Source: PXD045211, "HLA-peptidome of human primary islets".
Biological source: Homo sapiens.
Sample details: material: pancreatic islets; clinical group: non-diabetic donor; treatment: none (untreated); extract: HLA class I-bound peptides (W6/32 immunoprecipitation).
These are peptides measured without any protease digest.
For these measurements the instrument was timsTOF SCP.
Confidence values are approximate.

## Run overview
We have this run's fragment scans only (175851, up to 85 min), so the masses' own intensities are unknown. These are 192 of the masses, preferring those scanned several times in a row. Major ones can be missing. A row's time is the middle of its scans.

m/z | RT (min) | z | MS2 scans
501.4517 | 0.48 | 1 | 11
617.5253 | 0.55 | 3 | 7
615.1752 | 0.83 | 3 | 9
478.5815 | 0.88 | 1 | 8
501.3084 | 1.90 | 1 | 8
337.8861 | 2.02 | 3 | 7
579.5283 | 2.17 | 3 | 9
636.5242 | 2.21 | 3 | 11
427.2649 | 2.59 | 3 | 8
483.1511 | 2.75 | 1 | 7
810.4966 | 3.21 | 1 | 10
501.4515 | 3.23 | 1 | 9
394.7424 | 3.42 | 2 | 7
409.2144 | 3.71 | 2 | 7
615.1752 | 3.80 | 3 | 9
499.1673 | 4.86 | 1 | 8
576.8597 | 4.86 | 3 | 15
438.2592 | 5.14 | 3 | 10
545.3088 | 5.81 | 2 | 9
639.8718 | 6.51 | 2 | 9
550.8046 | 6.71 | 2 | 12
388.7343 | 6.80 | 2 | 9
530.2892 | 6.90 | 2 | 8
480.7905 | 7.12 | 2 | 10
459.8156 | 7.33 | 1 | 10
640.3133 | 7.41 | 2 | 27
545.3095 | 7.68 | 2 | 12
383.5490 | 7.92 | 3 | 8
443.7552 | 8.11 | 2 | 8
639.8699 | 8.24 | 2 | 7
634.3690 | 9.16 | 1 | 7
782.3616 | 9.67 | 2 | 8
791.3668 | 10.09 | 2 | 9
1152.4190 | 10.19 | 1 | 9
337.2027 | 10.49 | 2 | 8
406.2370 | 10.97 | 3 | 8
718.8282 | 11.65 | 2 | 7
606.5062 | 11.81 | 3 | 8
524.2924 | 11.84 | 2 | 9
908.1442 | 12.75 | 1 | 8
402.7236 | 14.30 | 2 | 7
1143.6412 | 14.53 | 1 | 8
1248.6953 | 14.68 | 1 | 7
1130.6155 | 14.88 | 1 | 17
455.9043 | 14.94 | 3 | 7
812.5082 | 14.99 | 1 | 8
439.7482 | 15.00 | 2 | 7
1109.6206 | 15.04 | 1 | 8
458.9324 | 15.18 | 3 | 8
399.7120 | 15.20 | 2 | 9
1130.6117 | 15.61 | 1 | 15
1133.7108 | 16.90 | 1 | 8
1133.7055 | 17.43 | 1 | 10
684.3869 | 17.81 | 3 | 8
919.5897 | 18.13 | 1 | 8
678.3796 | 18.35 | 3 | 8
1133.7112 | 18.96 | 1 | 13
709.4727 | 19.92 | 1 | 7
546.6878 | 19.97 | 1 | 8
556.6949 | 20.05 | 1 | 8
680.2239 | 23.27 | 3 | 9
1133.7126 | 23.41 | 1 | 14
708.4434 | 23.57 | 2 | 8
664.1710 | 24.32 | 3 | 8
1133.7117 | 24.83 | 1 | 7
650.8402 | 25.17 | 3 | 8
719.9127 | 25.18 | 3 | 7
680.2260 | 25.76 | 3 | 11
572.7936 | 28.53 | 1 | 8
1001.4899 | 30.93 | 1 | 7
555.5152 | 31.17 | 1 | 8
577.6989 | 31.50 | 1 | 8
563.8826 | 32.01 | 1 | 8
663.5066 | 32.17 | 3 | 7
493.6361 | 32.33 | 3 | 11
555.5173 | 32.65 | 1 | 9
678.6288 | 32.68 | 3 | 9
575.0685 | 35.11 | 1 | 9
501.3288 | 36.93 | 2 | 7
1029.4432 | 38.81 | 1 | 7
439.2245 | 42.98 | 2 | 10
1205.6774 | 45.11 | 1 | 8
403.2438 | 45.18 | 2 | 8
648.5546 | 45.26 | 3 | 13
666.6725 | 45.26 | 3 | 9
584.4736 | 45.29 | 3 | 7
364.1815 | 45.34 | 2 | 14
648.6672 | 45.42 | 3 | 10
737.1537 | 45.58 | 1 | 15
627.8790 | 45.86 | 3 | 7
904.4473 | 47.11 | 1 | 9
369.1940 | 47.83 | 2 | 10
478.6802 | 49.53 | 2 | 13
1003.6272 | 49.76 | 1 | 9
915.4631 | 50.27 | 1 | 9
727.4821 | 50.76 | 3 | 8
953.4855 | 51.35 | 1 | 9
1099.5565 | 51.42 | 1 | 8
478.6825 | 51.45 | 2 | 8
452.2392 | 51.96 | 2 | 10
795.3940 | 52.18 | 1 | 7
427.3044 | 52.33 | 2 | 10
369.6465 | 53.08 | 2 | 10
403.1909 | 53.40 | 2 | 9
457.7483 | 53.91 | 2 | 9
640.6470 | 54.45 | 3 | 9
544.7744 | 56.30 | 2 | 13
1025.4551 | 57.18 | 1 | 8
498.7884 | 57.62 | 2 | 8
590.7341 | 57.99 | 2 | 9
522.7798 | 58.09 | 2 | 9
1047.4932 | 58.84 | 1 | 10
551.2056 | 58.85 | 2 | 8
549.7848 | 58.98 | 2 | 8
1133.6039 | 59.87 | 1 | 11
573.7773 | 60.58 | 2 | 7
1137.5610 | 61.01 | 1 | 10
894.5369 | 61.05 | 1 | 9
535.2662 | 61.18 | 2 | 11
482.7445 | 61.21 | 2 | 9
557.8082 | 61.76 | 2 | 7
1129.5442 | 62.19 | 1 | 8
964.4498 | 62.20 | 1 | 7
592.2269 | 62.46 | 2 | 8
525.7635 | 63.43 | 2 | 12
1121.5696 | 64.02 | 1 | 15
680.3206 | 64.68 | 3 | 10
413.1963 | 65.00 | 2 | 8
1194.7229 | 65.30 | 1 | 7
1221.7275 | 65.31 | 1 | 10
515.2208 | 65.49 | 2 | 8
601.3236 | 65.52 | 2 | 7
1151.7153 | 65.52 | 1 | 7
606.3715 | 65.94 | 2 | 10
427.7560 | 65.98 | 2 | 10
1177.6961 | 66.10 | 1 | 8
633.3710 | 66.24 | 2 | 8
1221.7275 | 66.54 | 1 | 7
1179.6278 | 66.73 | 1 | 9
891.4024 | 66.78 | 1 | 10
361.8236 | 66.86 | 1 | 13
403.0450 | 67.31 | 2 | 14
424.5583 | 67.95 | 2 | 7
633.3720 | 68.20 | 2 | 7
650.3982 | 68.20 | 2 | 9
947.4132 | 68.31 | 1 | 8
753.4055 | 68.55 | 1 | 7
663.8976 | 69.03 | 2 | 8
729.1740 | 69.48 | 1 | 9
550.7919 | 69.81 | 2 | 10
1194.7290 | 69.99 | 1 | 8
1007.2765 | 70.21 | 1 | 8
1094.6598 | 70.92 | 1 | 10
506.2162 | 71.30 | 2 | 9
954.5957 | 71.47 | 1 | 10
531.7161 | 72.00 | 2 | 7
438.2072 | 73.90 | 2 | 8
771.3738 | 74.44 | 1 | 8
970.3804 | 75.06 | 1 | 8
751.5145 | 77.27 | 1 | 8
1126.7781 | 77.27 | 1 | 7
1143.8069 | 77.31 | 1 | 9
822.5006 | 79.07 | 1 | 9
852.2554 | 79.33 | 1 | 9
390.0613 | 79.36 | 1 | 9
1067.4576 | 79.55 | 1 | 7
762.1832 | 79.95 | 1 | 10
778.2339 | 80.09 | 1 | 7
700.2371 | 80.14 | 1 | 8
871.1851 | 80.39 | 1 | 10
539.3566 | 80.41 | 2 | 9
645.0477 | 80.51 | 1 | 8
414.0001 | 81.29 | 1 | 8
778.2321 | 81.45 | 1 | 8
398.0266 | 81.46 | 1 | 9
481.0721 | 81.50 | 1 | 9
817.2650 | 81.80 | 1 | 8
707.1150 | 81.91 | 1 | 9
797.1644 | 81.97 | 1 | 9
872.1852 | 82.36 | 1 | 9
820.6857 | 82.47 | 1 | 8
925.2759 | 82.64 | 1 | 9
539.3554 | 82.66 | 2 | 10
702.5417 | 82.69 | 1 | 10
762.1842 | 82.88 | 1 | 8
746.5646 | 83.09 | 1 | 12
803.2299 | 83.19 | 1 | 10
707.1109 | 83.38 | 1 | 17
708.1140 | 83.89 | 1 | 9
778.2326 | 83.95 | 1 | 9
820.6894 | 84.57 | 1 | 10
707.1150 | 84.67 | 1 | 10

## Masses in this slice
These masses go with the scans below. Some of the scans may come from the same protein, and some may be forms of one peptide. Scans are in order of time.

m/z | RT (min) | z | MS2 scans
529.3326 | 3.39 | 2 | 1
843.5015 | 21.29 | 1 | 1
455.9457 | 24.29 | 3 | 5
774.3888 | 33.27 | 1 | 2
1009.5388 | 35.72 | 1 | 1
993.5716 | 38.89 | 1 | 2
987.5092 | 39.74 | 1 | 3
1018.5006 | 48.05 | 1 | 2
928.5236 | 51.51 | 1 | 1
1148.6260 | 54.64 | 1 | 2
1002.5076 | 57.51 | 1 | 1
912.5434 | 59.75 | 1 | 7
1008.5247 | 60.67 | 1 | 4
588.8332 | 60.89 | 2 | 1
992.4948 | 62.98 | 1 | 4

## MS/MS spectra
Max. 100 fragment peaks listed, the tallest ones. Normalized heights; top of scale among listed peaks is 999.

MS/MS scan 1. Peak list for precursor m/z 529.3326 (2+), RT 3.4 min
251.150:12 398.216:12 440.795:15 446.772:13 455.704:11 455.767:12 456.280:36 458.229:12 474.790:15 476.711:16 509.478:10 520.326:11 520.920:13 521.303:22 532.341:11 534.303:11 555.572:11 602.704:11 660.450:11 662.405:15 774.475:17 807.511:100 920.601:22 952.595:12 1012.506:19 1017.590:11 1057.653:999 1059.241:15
Marked peaks: 1057.653 is parent; 807.511 is y7; 456.280 is b8(2+); 920.601 is y8; 251.150 is b2; 398.216 is b3; 532.341 is y5; 520.326 is parent-18(2+); 660.450 is y6
Putative peptide: HIFKGLSKK (90%)

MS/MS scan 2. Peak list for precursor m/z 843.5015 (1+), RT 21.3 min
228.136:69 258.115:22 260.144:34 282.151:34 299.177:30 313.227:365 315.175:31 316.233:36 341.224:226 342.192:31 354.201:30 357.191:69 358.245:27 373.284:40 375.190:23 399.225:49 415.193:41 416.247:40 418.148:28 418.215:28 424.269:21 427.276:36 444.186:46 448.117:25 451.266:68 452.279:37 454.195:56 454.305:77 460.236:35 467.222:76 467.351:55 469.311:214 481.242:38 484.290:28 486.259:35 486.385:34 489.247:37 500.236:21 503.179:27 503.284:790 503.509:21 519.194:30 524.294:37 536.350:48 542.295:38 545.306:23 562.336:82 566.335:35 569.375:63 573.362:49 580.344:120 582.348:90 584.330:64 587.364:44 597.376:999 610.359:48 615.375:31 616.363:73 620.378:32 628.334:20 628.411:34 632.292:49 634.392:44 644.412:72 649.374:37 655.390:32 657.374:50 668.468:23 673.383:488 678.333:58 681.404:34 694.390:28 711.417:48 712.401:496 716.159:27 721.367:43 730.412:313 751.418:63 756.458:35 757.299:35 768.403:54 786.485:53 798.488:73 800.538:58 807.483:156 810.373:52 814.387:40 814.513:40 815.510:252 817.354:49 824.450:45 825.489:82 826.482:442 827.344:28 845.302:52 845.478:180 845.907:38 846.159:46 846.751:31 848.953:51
Marked peaks: 597.376 is b6; 503.284 is y4; 712.401 is b7; 673.383 is y6; 826.482 is parent-17; 313.227 is a4; 341.224 is b4; 469.311 is b5; 580.344 is b6-17; 825.489 is parent-18; 616.363 is y5; 228.136 is b3; 569.375 is a6; 786.485 is y7; 452.279 is b5-17; 486.259 is y4-17; 655.390 is y6-18; 694.390 is b7-18; 375.190 is y3
Putative peptide: GLGIKQDI (99%)

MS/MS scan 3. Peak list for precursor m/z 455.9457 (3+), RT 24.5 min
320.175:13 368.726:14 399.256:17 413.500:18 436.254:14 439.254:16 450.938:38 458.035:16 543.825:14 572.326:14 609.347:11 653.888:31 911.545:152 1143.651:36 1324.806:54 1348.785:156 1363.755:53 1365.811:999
Marked peaks: nothing assigned
Putative peptide: no reliable match

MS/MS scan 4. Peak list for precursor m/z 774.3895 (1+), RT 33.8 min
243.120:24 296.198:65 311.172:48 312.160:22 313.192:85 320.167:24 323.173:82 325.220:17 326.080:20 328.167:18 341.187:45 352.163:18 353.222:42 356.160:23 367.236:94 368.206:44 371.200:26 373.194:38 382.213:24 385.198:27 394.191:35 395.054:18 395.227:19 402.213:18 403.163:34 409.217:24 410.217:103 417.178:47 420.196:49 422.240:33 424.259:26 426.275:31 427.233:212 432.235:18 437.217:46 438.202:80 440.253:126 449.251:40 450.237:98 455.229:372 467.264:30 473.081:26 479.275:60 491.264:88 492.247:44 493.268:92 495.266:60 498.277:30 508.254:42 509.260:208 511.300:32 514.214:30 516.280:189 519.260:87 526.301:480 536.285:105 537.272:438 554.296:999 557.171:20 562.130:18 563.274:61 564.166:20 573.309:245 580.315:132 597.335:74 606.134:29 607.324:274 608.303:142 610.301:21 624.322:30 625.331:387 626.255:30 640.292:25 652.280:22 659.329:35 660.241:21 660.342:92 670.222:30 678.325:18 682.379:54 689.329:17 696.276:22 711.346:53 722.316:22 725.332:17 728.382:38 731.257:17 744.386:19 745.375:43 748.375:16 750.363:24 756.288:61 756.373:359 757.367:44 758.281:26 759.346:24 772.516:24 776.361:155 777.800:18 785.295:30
Marked peaks: 554.296 is b6; 526.301 is a6; 537.272 is b6-17; 625.331 is b7; 455.229 is b5; 756.373 is parent-18; 607.324 is b7-18; 573.309 is y6; 427.233 is a5; 516.280 is y5; 608.303 is b7-17; 536.285 is b6-18; 367.236 is internal PVVA; 660.342 is y7; 438.202 is b5-17; 597.335 is a7; 296.198 is internal PVV; 437.217 is b5-18; 341.187 is internal SGPV; 757.367 is parent-17; 353.222 is internal GPVV; 320.167 is y3; 356.160 is b4; 328.167 is a4
Putative peptide: NSGPVVAM (99%)

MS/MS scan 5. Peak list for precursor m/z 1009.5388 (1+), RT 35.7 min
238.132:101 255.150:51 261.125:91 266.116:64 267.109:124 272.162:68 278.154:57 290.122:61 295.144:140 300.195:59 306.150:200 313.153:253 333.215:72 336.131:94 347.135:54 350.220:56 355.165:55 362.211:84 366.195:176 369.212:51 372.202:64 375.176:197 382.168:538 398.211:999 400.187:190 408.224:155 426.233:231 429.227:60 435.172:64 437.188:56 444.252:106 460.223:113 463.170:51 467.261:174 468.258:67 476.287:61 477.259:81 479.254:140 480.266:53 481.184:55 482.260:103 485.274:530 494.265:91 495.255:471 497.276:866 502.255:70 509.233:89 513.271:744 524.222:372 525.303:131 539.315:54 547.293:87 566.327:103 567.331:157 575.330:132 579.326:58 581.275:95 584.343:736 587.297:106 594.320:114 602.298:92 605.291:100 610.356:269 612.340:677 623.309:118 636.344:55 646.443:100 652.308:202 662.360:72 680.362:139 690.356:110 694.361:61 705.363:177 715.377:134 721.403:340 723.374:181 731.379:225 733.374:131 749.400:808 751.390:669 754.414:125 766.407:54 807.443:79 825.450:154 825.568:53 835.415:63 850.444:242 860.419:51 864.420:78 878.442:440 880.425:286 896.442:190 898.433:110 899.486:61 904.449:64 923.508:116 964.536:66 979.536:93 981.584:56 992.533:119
Marked peaks: 398.211 is y3; 497.276 is y4; 749.400 is b8; 513.271 is b6; 584.343 is a7; 612.340 is b7; 485.274 is a6; 495.255 is b6-18; 878.442 is b9; 721.403 is a8; 610.356 is y5; 313.153 is b4; 850.444 is a9; 426.233 is internal PAGSI; 400.187 is b5; 825.450 is y8; 525.303 is internal PAGSIV; 754.414 is y7; 267.109 is internal HE; 807.443 is y8-18; 300.195 is internal SIV; 350.220 is internal IVH
Putative peptide: SPAGSIVHEL (99%)

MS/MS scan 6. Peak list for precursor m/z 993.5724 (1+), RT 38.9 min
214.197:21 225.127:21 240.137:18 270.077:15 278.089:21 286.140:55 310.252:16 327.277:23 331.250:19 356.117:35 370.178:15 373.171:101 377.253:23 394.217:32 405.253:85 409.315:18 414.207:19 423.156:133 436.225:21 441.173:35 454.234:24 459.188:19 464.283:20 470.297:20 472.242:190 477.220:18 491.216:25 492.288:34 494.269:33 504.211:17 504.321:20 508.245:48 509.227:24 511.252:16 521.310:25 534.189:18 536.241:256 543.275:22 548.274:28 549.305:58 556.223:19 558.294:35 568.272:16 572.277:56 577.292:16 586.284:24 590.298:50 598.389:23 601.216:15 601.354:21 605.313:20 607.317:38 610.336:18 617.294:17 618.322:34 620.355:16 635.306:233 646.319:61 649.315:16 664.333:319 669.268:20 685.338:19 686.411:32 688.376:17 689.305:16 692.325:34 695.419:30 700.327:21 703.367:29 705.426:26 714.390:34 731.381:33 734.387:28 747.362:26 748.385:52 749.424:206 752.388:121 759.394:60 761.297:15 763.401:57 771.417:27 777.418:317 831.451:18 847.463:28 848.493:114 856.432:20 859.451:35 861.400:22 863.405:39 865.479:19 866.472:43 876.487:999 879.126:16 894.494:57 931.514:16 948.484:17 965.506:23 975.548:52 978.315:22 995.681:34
Marked peaks: 876.487 is b8; 664.333 is b6; 777.418 is b7; 749.424 is a7; 423.156 is internal YSGD; 752.388 is y7; 848.493 is a8; 373.171 is internal SGDL; 405.253 is b3; 646.319 is b6-18; 549.305 is b5; 286.140 is internal GDL; 975.548 is parent-18; 859.451 is b8-17; 492.288 is b4; 847.463 is y8-18; 521.310 is a5; 377.253 is a3; 464.283 is a4; 865.479 is y8
Putative peptide: KIYSGDLVV (99%)

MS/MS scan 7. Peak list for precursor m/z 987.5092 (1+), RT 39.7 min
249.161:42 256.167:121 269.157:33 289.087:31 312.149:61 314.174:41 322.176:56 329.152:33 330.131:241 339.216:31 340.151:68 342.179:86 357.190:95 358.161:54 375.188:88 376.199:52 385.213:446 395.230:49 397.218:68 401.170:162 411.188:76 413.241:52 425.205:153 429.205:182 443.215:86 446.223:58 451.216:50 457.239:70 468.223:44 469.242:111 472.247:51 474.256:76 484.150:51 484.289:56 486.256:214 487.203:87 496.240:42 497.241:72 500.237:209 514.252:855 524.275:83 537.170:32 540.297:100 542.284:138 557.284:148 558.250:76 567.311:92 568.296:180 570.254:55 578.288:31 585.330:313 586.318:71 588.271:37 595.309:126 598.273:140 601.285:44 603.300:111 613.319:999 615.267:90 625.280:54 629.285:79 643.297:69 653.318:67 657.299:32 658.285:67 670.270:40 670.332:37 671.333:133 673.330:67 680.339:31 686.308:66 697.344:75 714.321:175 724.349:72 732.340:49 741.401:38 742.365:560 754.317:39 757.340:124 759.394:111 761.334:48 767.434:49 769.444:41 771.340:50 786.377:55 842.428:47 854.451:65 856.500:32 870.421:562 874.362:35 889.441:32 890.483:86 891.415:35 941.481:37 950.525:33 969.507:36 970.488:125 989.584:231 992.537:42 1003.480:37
Marked peaks: 613.319 is b6; 514.252 is b5; 870.421 is b8; 742.365 is b7; 385.213 is b4; 585.330 is a6; 330.131 is internal AEE; 486.256 is a5; 429.205 is internal AEEV; 595.309 is b6-18; 256.167 is b3; 603.300 is y5; 375.188 is y3; 487.203 is internal EEVE; 443.215 is internal LAEE; 474.256 is y4; 724.349 is b7-18; 340.151 is internal EEV-18; 358.161 is internal EEV; 732.340 is y6; 842.428 is a8; 496.240 is b5-18; 314.174 is internal LAE
Putative peptide: ALAEEVEQV (99%)

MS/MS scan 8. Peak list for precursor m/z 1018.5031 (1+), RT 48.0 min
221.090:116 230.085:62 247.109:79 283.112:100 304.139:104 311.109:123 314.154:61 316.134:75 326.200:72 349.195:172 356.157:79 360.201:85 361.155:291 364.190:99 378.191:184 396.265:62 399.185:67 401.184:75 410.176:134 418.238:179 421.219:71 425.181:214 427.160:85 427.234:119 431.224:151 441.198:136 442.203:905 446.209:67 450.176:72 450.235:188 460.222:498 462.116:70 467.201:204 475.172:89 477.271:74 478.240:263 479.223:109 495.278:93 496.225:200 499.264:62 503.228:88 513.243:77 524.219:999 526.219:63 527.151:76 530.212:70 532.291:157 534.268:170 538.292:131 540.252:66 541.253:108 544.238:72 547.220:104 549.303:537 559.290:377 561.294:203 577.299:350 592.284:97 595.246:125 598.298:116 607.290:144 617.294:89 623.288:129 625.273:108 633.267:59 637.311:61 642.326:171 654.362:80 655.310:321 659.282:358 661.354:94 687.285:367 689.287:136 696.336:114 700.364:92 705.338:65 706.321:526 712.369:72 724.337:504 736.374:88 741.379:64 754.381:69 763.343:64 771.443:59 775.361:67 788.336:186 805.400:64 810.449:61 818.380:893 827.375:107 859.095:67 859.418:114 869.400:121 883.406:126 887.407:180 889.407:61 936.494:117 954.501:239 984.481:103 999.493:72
Marked peaks: 442.203 is y3; 818.380 is y7; 549.303 is a6; 706.321 is b7-18; 724.337 is b7; 460.222 is b5-18; 559.290 is b6-18; 577.299 is b6; 655.310 is y6; 361.155 is internal GGVM(+15.99); 478.240 is b5; 954.501 is parent-64; 467.201 is internal GVM(+15.99)Y; 450.235 is a5; 887.407 is b8; 410.176 is internal VM(+15.99)Y; 869.400 is b8-18; 598.298 is y5; 696.336 is a7; 859.418 is a8; 541.253 is y4; 304.139 is internal GVM(+15.99); 364.190 is b3; 477.271 is y4-64; 421.219 is b4; 754.381 is y7-64
Putative peptide: TVYGGVM(+15.99)YI (99%)

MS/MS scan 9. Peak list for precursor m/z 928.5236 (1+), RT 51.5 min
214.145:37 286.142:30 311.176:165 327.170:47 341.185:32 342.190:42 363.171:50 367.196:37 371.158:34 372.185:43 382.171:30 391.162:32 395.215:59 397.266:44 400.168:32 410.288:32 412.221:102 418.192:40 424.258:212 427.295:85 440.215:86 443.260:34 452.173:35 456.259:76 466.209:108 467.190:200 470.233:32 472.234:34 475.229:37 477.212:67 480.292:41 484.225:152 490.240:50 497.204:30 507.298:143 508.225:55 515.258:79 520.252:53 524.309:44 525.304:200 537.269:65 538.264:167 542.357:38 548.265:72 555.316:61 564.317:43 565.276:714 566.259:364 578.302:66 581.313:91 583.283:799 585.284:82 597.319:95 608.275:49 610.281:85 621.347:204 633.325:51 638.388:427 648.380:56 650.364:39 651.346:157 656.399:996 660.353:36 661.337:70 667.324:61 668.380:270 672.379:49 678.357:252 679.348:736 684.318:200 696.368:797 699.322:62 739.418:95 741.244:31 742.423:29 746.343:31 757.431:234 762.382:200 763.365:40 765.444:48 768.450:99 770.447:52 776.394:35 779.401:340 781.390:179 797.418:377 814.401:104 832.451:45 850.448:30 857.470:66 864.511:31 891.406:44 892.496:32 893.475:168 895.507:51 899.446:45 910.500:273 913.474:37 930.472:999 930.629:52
Marked peaks: 656.399 is y6; 583.283 is b6; 696.368 is b7; 679.348 is b7-17; 565.276 is b6-18; 638.388 is y6-18; 797.418 is b8; 566.259 is b6-17; 779.401 is b8-18; 910.500 is parent-18; 668.380 is a7; 678.357 is b7-18; 424.258 is internal PNVL; 467.190 is b5-17; 525.304 is internal PNVLT; 311.176 is internal PNV; 466.209 is b5-18; 412.221 is internal TPNV; 427.295 is y4-18
Putative peptide: GNTPNVLTL (99%)

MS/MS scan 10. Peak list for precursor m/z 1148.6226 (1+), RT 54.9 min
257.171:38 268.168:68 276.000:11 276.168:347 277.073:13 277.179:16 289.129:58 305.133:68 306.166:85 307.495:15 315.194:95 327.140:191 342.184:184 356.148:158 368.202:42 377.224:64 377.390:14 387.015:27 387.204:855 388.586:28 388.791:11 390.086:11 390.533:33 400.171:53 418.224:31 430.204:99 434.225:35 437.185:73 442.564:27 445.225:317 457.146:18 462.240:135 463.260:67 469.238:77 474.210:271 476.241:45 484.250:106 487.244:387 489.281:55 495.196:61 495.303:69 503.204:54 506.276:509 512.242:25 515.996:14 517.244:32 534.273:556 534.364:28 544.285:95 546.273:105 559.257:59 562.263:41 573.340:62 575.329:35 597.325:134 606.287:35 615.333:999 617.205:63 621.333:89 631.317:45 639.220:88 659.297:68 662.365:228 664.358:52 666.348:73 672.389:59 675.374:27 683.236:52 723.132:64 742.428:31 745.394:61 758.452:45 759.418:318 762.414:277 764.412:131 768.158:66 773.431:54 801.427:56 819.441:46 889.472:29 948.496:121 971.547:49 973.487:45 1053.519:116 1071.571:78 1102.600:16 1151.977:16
Marked peaks: 615.333 is y5; 387.204 is b3; 534.273 is b4; 506.276 is a4; 487.244 is y4; 276.168 is internal FK; 759.418 is b6; 762.414 is y6; 662.365 is b5; 356.148 is internal PEE; 597.325 is y5-18; 948.496 is y7; 469.238 is y4-18; 745.394 is y6-17; 575.329 is internal LWFK
Putative peptide: SLWFKPEEL (98%)

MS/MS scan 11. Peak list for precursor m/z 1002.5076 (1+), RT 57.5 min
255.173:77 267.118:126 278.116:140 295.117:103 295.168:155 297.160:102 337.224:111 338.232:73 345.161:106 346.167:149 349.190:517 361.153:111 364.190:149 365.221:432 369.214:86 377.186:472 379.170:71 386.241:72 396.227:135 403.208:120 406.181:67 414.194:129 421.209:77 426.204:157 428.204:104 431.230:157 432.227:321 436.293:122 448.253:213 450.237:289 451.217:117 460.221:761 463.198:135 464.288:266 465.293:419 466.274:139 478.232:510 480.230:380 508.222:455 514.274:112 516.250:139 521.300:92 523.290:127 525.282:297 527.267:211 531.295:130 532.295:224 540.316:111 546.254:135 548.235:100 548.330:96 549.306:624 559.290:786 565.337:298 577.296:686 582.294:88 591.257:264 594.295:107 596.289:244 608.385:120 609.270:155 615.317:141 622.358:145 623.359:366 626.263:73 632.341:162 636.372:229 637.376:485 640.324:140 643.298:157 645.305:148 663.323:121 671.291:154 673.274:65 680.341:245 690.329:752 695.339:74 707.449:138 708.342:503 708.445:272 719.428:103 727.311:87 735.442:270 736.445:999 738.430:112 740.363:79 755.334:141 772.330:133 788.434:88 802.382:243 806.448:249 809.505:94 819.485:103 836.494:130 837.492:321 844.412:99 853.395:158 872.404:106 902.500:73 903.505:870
Compared with scan 8, this peptide measures about 16.00 Da lighter. Recurring here: that scan's b3, b4, b5 and b6. Moved by the same mass: scan 8's b7 to 708.342, y3 to 426.204, y5 to 582.294, y7 to 802.382.
Marked peaks: 559.290 is b6-18; 460.221 is b5-18; 690.329 is b7-18; 577.296 is b6; 549.306 is a6; 478.232 is b5; 708.342 is b7; 377.186 is internal VYGG; 525.282 is y4; 450.237 is a5; 680.341 is a7; 802.382 is y7; 853.395 is b8-18; 426.204 is y3; 295.168 is y2; 364.190 is b3; 278.116 is internal YGG; 403.208 is b4-18; 345.161 is internal GGVM; 582.294 is y5; 421.209 is b4
Putative peptide: TVYGGVMYI (99%)
Looks chimeric with: VPPAVTGITF (1+), giving 365.221 is b4; 464.288 is b5; 565.337 is b6; 622.358 is b7; 735.442 is b8; 836.494 is b9; 902.500 is y9

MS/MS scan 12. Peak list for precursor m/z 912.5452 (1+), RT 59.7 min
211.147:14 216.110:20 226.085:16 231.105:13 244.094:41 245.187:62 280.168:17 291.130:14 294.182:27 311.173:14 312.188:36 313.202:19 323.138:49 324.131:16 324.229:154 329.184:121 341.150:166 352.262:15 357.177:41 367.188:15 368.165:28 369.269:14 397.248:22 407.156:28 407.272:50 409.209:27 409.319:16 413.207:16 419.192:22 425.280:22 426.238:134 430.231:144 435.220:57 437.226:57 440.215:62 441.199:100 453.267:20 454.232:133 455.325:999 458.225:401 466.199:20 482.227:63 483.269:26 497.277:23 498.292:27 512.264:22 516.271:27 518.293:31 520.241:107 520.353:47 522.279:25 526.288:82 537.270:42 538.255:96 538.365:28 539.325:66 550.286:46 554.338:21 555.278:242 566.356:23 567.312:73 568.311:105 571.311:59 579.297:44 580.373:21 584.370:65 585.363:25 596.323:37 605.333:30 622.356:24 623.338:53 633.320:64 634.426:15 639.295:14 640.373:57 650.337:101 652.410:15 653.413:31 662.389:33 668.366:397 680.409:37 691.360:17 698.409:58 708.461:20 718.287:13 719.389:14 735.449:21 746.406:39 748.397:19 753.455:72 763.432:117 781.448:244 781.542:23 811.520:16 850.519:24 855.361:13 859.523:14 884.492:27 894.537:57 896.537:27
Marked peaks: 455.325 is y4; 458.225 is b4; 668.366 is b6; 781.448 is b7; 555.278 is b5; 341.150 is internal NEP; 324.229 is internal PIL; 430.231 is a4; 454.232 is internal INEP; 329.184 is b3; 763.432 is b7-18; 441.199 is b4-17; 538.255 is b5-17; 753.455 is a7; 584.370 is y5; 245.187 is y2; 440.215 is b4-18; 698.409 is y6; 894.537 is parent-18; 640.373 is a6; 323.138 is internal NEP-18; 537.270 is b5-18; 244.094 is internal NE; 357.177 is internal INE; 680.409 is y6-18; 566.356 is y5-18; 453.267 is internal EPIL; 226.085 is internal NE-18; 211.147 is internal PI
Putative peptide: TINEPILL (99%)

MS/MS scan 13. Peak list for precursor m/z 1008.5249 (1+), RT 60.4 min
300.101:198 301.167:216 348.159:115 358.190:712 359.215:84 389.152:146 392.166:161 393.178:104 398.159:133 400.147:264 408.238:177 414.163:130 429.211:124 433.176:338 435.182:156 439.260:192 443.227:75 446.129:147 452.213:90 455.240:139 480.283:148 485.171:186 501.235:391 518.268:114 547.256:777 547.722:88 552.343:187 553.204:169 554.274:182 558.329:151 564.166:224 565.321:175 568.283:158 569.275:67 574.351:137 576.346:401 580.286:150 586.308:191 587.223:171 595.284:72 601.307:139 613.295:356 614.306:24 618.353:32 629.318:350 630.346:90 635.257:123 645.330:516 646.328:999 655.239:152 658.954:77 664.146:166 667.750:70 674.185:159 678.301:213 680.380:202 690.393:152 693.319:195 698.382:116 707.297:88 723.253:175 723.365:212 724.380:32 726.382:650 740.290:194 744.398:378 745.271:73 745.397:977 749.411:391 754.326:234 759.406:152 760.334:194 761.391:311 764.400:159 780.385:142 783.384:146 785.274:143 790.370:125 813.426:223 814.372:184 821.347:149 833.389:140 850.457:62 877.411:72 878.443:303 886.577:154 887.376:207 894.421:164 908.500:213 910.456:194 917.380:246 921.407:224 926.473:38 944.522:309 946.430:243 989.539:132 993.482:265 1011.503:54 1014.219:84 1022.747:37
Marked peaks: 358.190 is y3; 726.382 is y6; 554.274 is b5; 783.384 is y7; 780.385 is b7; 455.240 is y4; 398.159 is b4; 877.411 is b8
Putative peptide: QPGDRPEPL (90%)

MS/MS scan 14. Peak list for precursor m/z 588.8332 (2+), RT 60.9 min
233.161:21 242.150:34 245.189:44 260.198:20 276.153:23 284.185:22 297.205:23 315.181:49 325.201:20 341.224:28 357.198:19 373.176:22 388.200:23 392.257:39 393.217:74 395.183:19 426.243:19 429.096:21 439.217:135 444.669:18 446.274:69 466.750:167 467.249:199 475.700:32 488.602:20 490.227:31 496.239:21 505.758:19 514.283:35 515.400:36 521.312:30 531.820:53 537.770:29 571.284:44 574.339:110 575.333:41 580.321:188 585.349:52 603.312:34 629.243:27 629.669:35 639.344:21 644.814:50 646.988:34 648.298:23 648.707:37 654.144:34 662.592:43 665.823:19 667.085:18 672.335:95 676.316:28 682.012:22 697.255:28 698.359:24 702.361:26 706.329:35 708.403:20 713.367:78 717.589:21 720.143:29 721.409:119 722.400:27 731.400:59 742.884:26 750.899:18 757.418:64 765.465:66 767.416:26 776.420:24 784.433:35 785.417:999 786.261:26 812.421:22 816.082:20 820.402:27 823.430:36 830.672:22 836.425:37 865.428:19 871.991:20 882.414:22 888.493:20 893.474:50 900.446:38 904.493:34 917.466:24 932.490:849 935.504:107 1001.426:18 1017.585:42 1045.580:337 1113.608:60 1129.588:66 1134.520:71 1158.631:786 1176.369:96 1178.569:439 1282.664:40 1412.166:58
Marked peaks: 1045.580 is b8; 580.321 is parent-17(2+); 439.217 is b4-17; 721.409 is y5; 574.339 is y4; 935.504 is y7; 713.367 is b6-18; 446.274 is y3; 731.400 is b6; 575.333 is y4 iso1; 900.446 is b7-17; 836.425 is y6; 514.283 is b8-18(2+); 603.312 is b5; 242.150 is b2; 341.224 is b3; 722.400 is y5 iso1; 917.466 is b7; 260.198 is y2
Putative peptide: QLVDFQWKL (99%)

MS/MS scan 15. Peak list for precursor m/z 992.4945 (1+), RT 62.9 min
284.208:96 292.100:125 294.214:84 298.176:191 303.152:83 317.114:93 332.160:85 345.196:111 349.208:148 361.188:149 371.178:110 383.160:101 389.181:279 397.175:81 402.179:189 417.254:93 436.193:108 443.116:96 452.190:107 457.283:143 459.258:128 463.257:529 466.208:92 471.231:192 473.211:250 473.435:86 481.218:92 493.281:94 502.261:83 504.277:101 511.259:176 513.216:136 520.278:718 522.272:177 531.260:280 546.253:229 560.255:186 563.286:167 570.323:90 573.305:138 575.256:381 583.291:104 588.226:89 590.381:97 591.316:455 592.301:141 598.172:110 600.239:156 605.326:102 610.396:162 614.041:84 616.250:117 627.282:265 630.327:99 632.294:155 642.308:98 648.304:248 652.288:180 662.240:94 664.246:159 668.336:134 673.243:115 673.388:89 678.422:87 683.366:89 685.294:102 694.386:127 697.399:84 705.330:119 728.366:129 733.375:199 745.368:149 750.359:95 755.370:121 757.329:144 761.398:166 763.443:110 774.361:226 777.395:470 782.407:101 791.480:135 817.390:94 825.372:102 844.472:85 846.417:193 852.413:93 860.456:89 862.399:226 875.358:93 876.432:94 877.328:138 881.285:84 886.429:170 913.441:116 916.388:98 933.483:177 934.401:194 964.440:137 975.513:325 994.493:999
Marked peaks: 520.278 is y5; 463.257 is y4; 777.395 is y7; 591.316 is y6; 389.181 is internal GPFS; 473.211 is b4; 774.361 is b7; 402.179 is b3; 757.329 is b7-17; 573.305 is y6-18; 513.216 is b5-17; 332.160 is internal PFS
Putative peptide: SQWAGPFSI (99%)

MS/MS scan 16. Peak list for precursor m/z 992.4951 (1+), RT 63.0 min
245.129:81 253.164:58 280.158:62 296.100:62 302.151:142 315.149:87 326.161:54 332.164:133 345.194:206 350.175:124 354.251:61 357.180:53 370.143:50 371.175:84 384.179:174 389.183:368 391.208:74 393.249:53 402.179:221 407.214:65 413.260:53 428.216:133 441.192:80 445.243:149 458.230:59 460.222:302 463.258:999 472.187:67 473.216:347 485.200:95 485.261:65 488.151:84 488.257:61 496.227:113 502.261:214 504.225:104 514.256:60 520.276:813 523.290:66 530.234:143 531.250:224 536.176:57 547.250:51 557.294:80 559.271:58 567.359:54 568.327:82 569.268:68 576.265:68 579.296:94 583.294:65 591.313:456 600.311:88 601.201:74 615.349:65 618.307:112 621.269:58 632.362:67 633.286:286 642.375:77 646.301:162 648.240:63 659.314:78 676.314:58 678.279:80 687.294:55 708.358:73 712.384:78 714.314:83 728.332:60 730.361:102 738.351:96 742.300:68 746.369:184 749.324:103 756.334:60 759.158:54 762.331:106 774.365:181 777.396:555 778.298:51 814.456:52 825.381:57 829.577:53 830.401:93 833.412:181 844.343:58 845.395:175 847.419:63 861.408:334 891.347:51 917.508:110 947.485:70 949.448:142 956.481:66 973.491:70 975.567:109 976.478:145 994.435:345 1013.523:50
The same precursor as scan 15 and at about the same time. Shared peaks include that scan's b3, b4, b7, y4, y5, y6 and y7.
Marked peaks: 463.258 is y4; 520.276 is y5; 777.396 is y7; 591.313 is y6; 389.183 is internal GPFS; 473.216 is b4; 861.408 is b8; 402.179 is b3; 502.261 is y5-18; 746.369 is a7; 774.365 is b7; 445.243 is y4-18; 530.234 is b5; 302.151 is internal GPF; 332.164 is internal PFS; 315.149 is internal WAG; 756.334 is b7-18; 844.343 is b8-17
Putative peptide: SQWAGPFSI (99%)

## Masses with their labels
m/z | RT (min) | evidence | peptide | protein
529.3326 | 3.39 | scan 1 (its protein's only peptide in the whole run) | HIFKGLSKK | TANC1 (or a close relative) (rests on one peptide)
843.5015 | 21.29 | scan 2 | GLGIKQDI | SEL1L
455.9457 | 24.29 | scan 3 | unknown | -
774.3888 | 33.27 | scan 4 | NSGPVVAM | NME2 (or a close relative)
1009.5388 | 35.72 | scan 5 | SPAGSIVHEL | NARS1
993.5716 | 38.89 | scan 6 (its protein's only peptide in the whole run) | KIYSGDLVV | PIK3AP1 (rests on one peptide)
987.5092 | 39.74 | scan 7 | ALAEEVEQV | APOL2
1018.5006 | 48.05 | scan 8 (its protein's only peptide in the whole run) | TVYGGVM(+15.99)YI | KLHL13 (rests on one peptide)
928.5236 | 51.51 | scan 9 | GNTPNVLTL | APOL2
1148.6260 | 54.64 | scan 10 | SLWFKPEEL | NME2
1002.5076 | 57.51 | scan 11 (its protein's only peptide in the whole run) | TVYGGVMYI | KLHL13 (rests on one peptide)
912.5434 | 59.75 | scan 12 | TINEPILL | NARS1
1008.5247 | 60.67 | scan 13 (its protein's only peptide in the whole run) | QPGDRPEPL | RIMBP2 (rests on one peptide)
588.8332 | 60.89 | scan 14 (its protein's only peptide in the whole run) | QLVDFQWKL | COMMD6 (rests on one peptide)
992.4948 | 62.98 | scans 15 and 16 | SQWAGPFSI | FRY

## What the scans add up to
- Scans 4 and 10: 2 peptides of Nucleoside diphosphate kinase B (NME2, P22392). These scans cover residues 69-76 and 131-139 of its 152 residues. 1 of the peptides could also come from a close relative.
- Scans 5 and 12: 2 peptides of Asparagine--tRNA ligase, cytoplasmic (NARS1, O43776). These scans cover residues 368-377 and 430-437 of its 548 residues.
- Scans 7 and 9: 2 peptides of Apolipoprotein L2 (APOL2, Q9BQE5). These scans cover residues 101-109 and 201-209 of its 337 residues.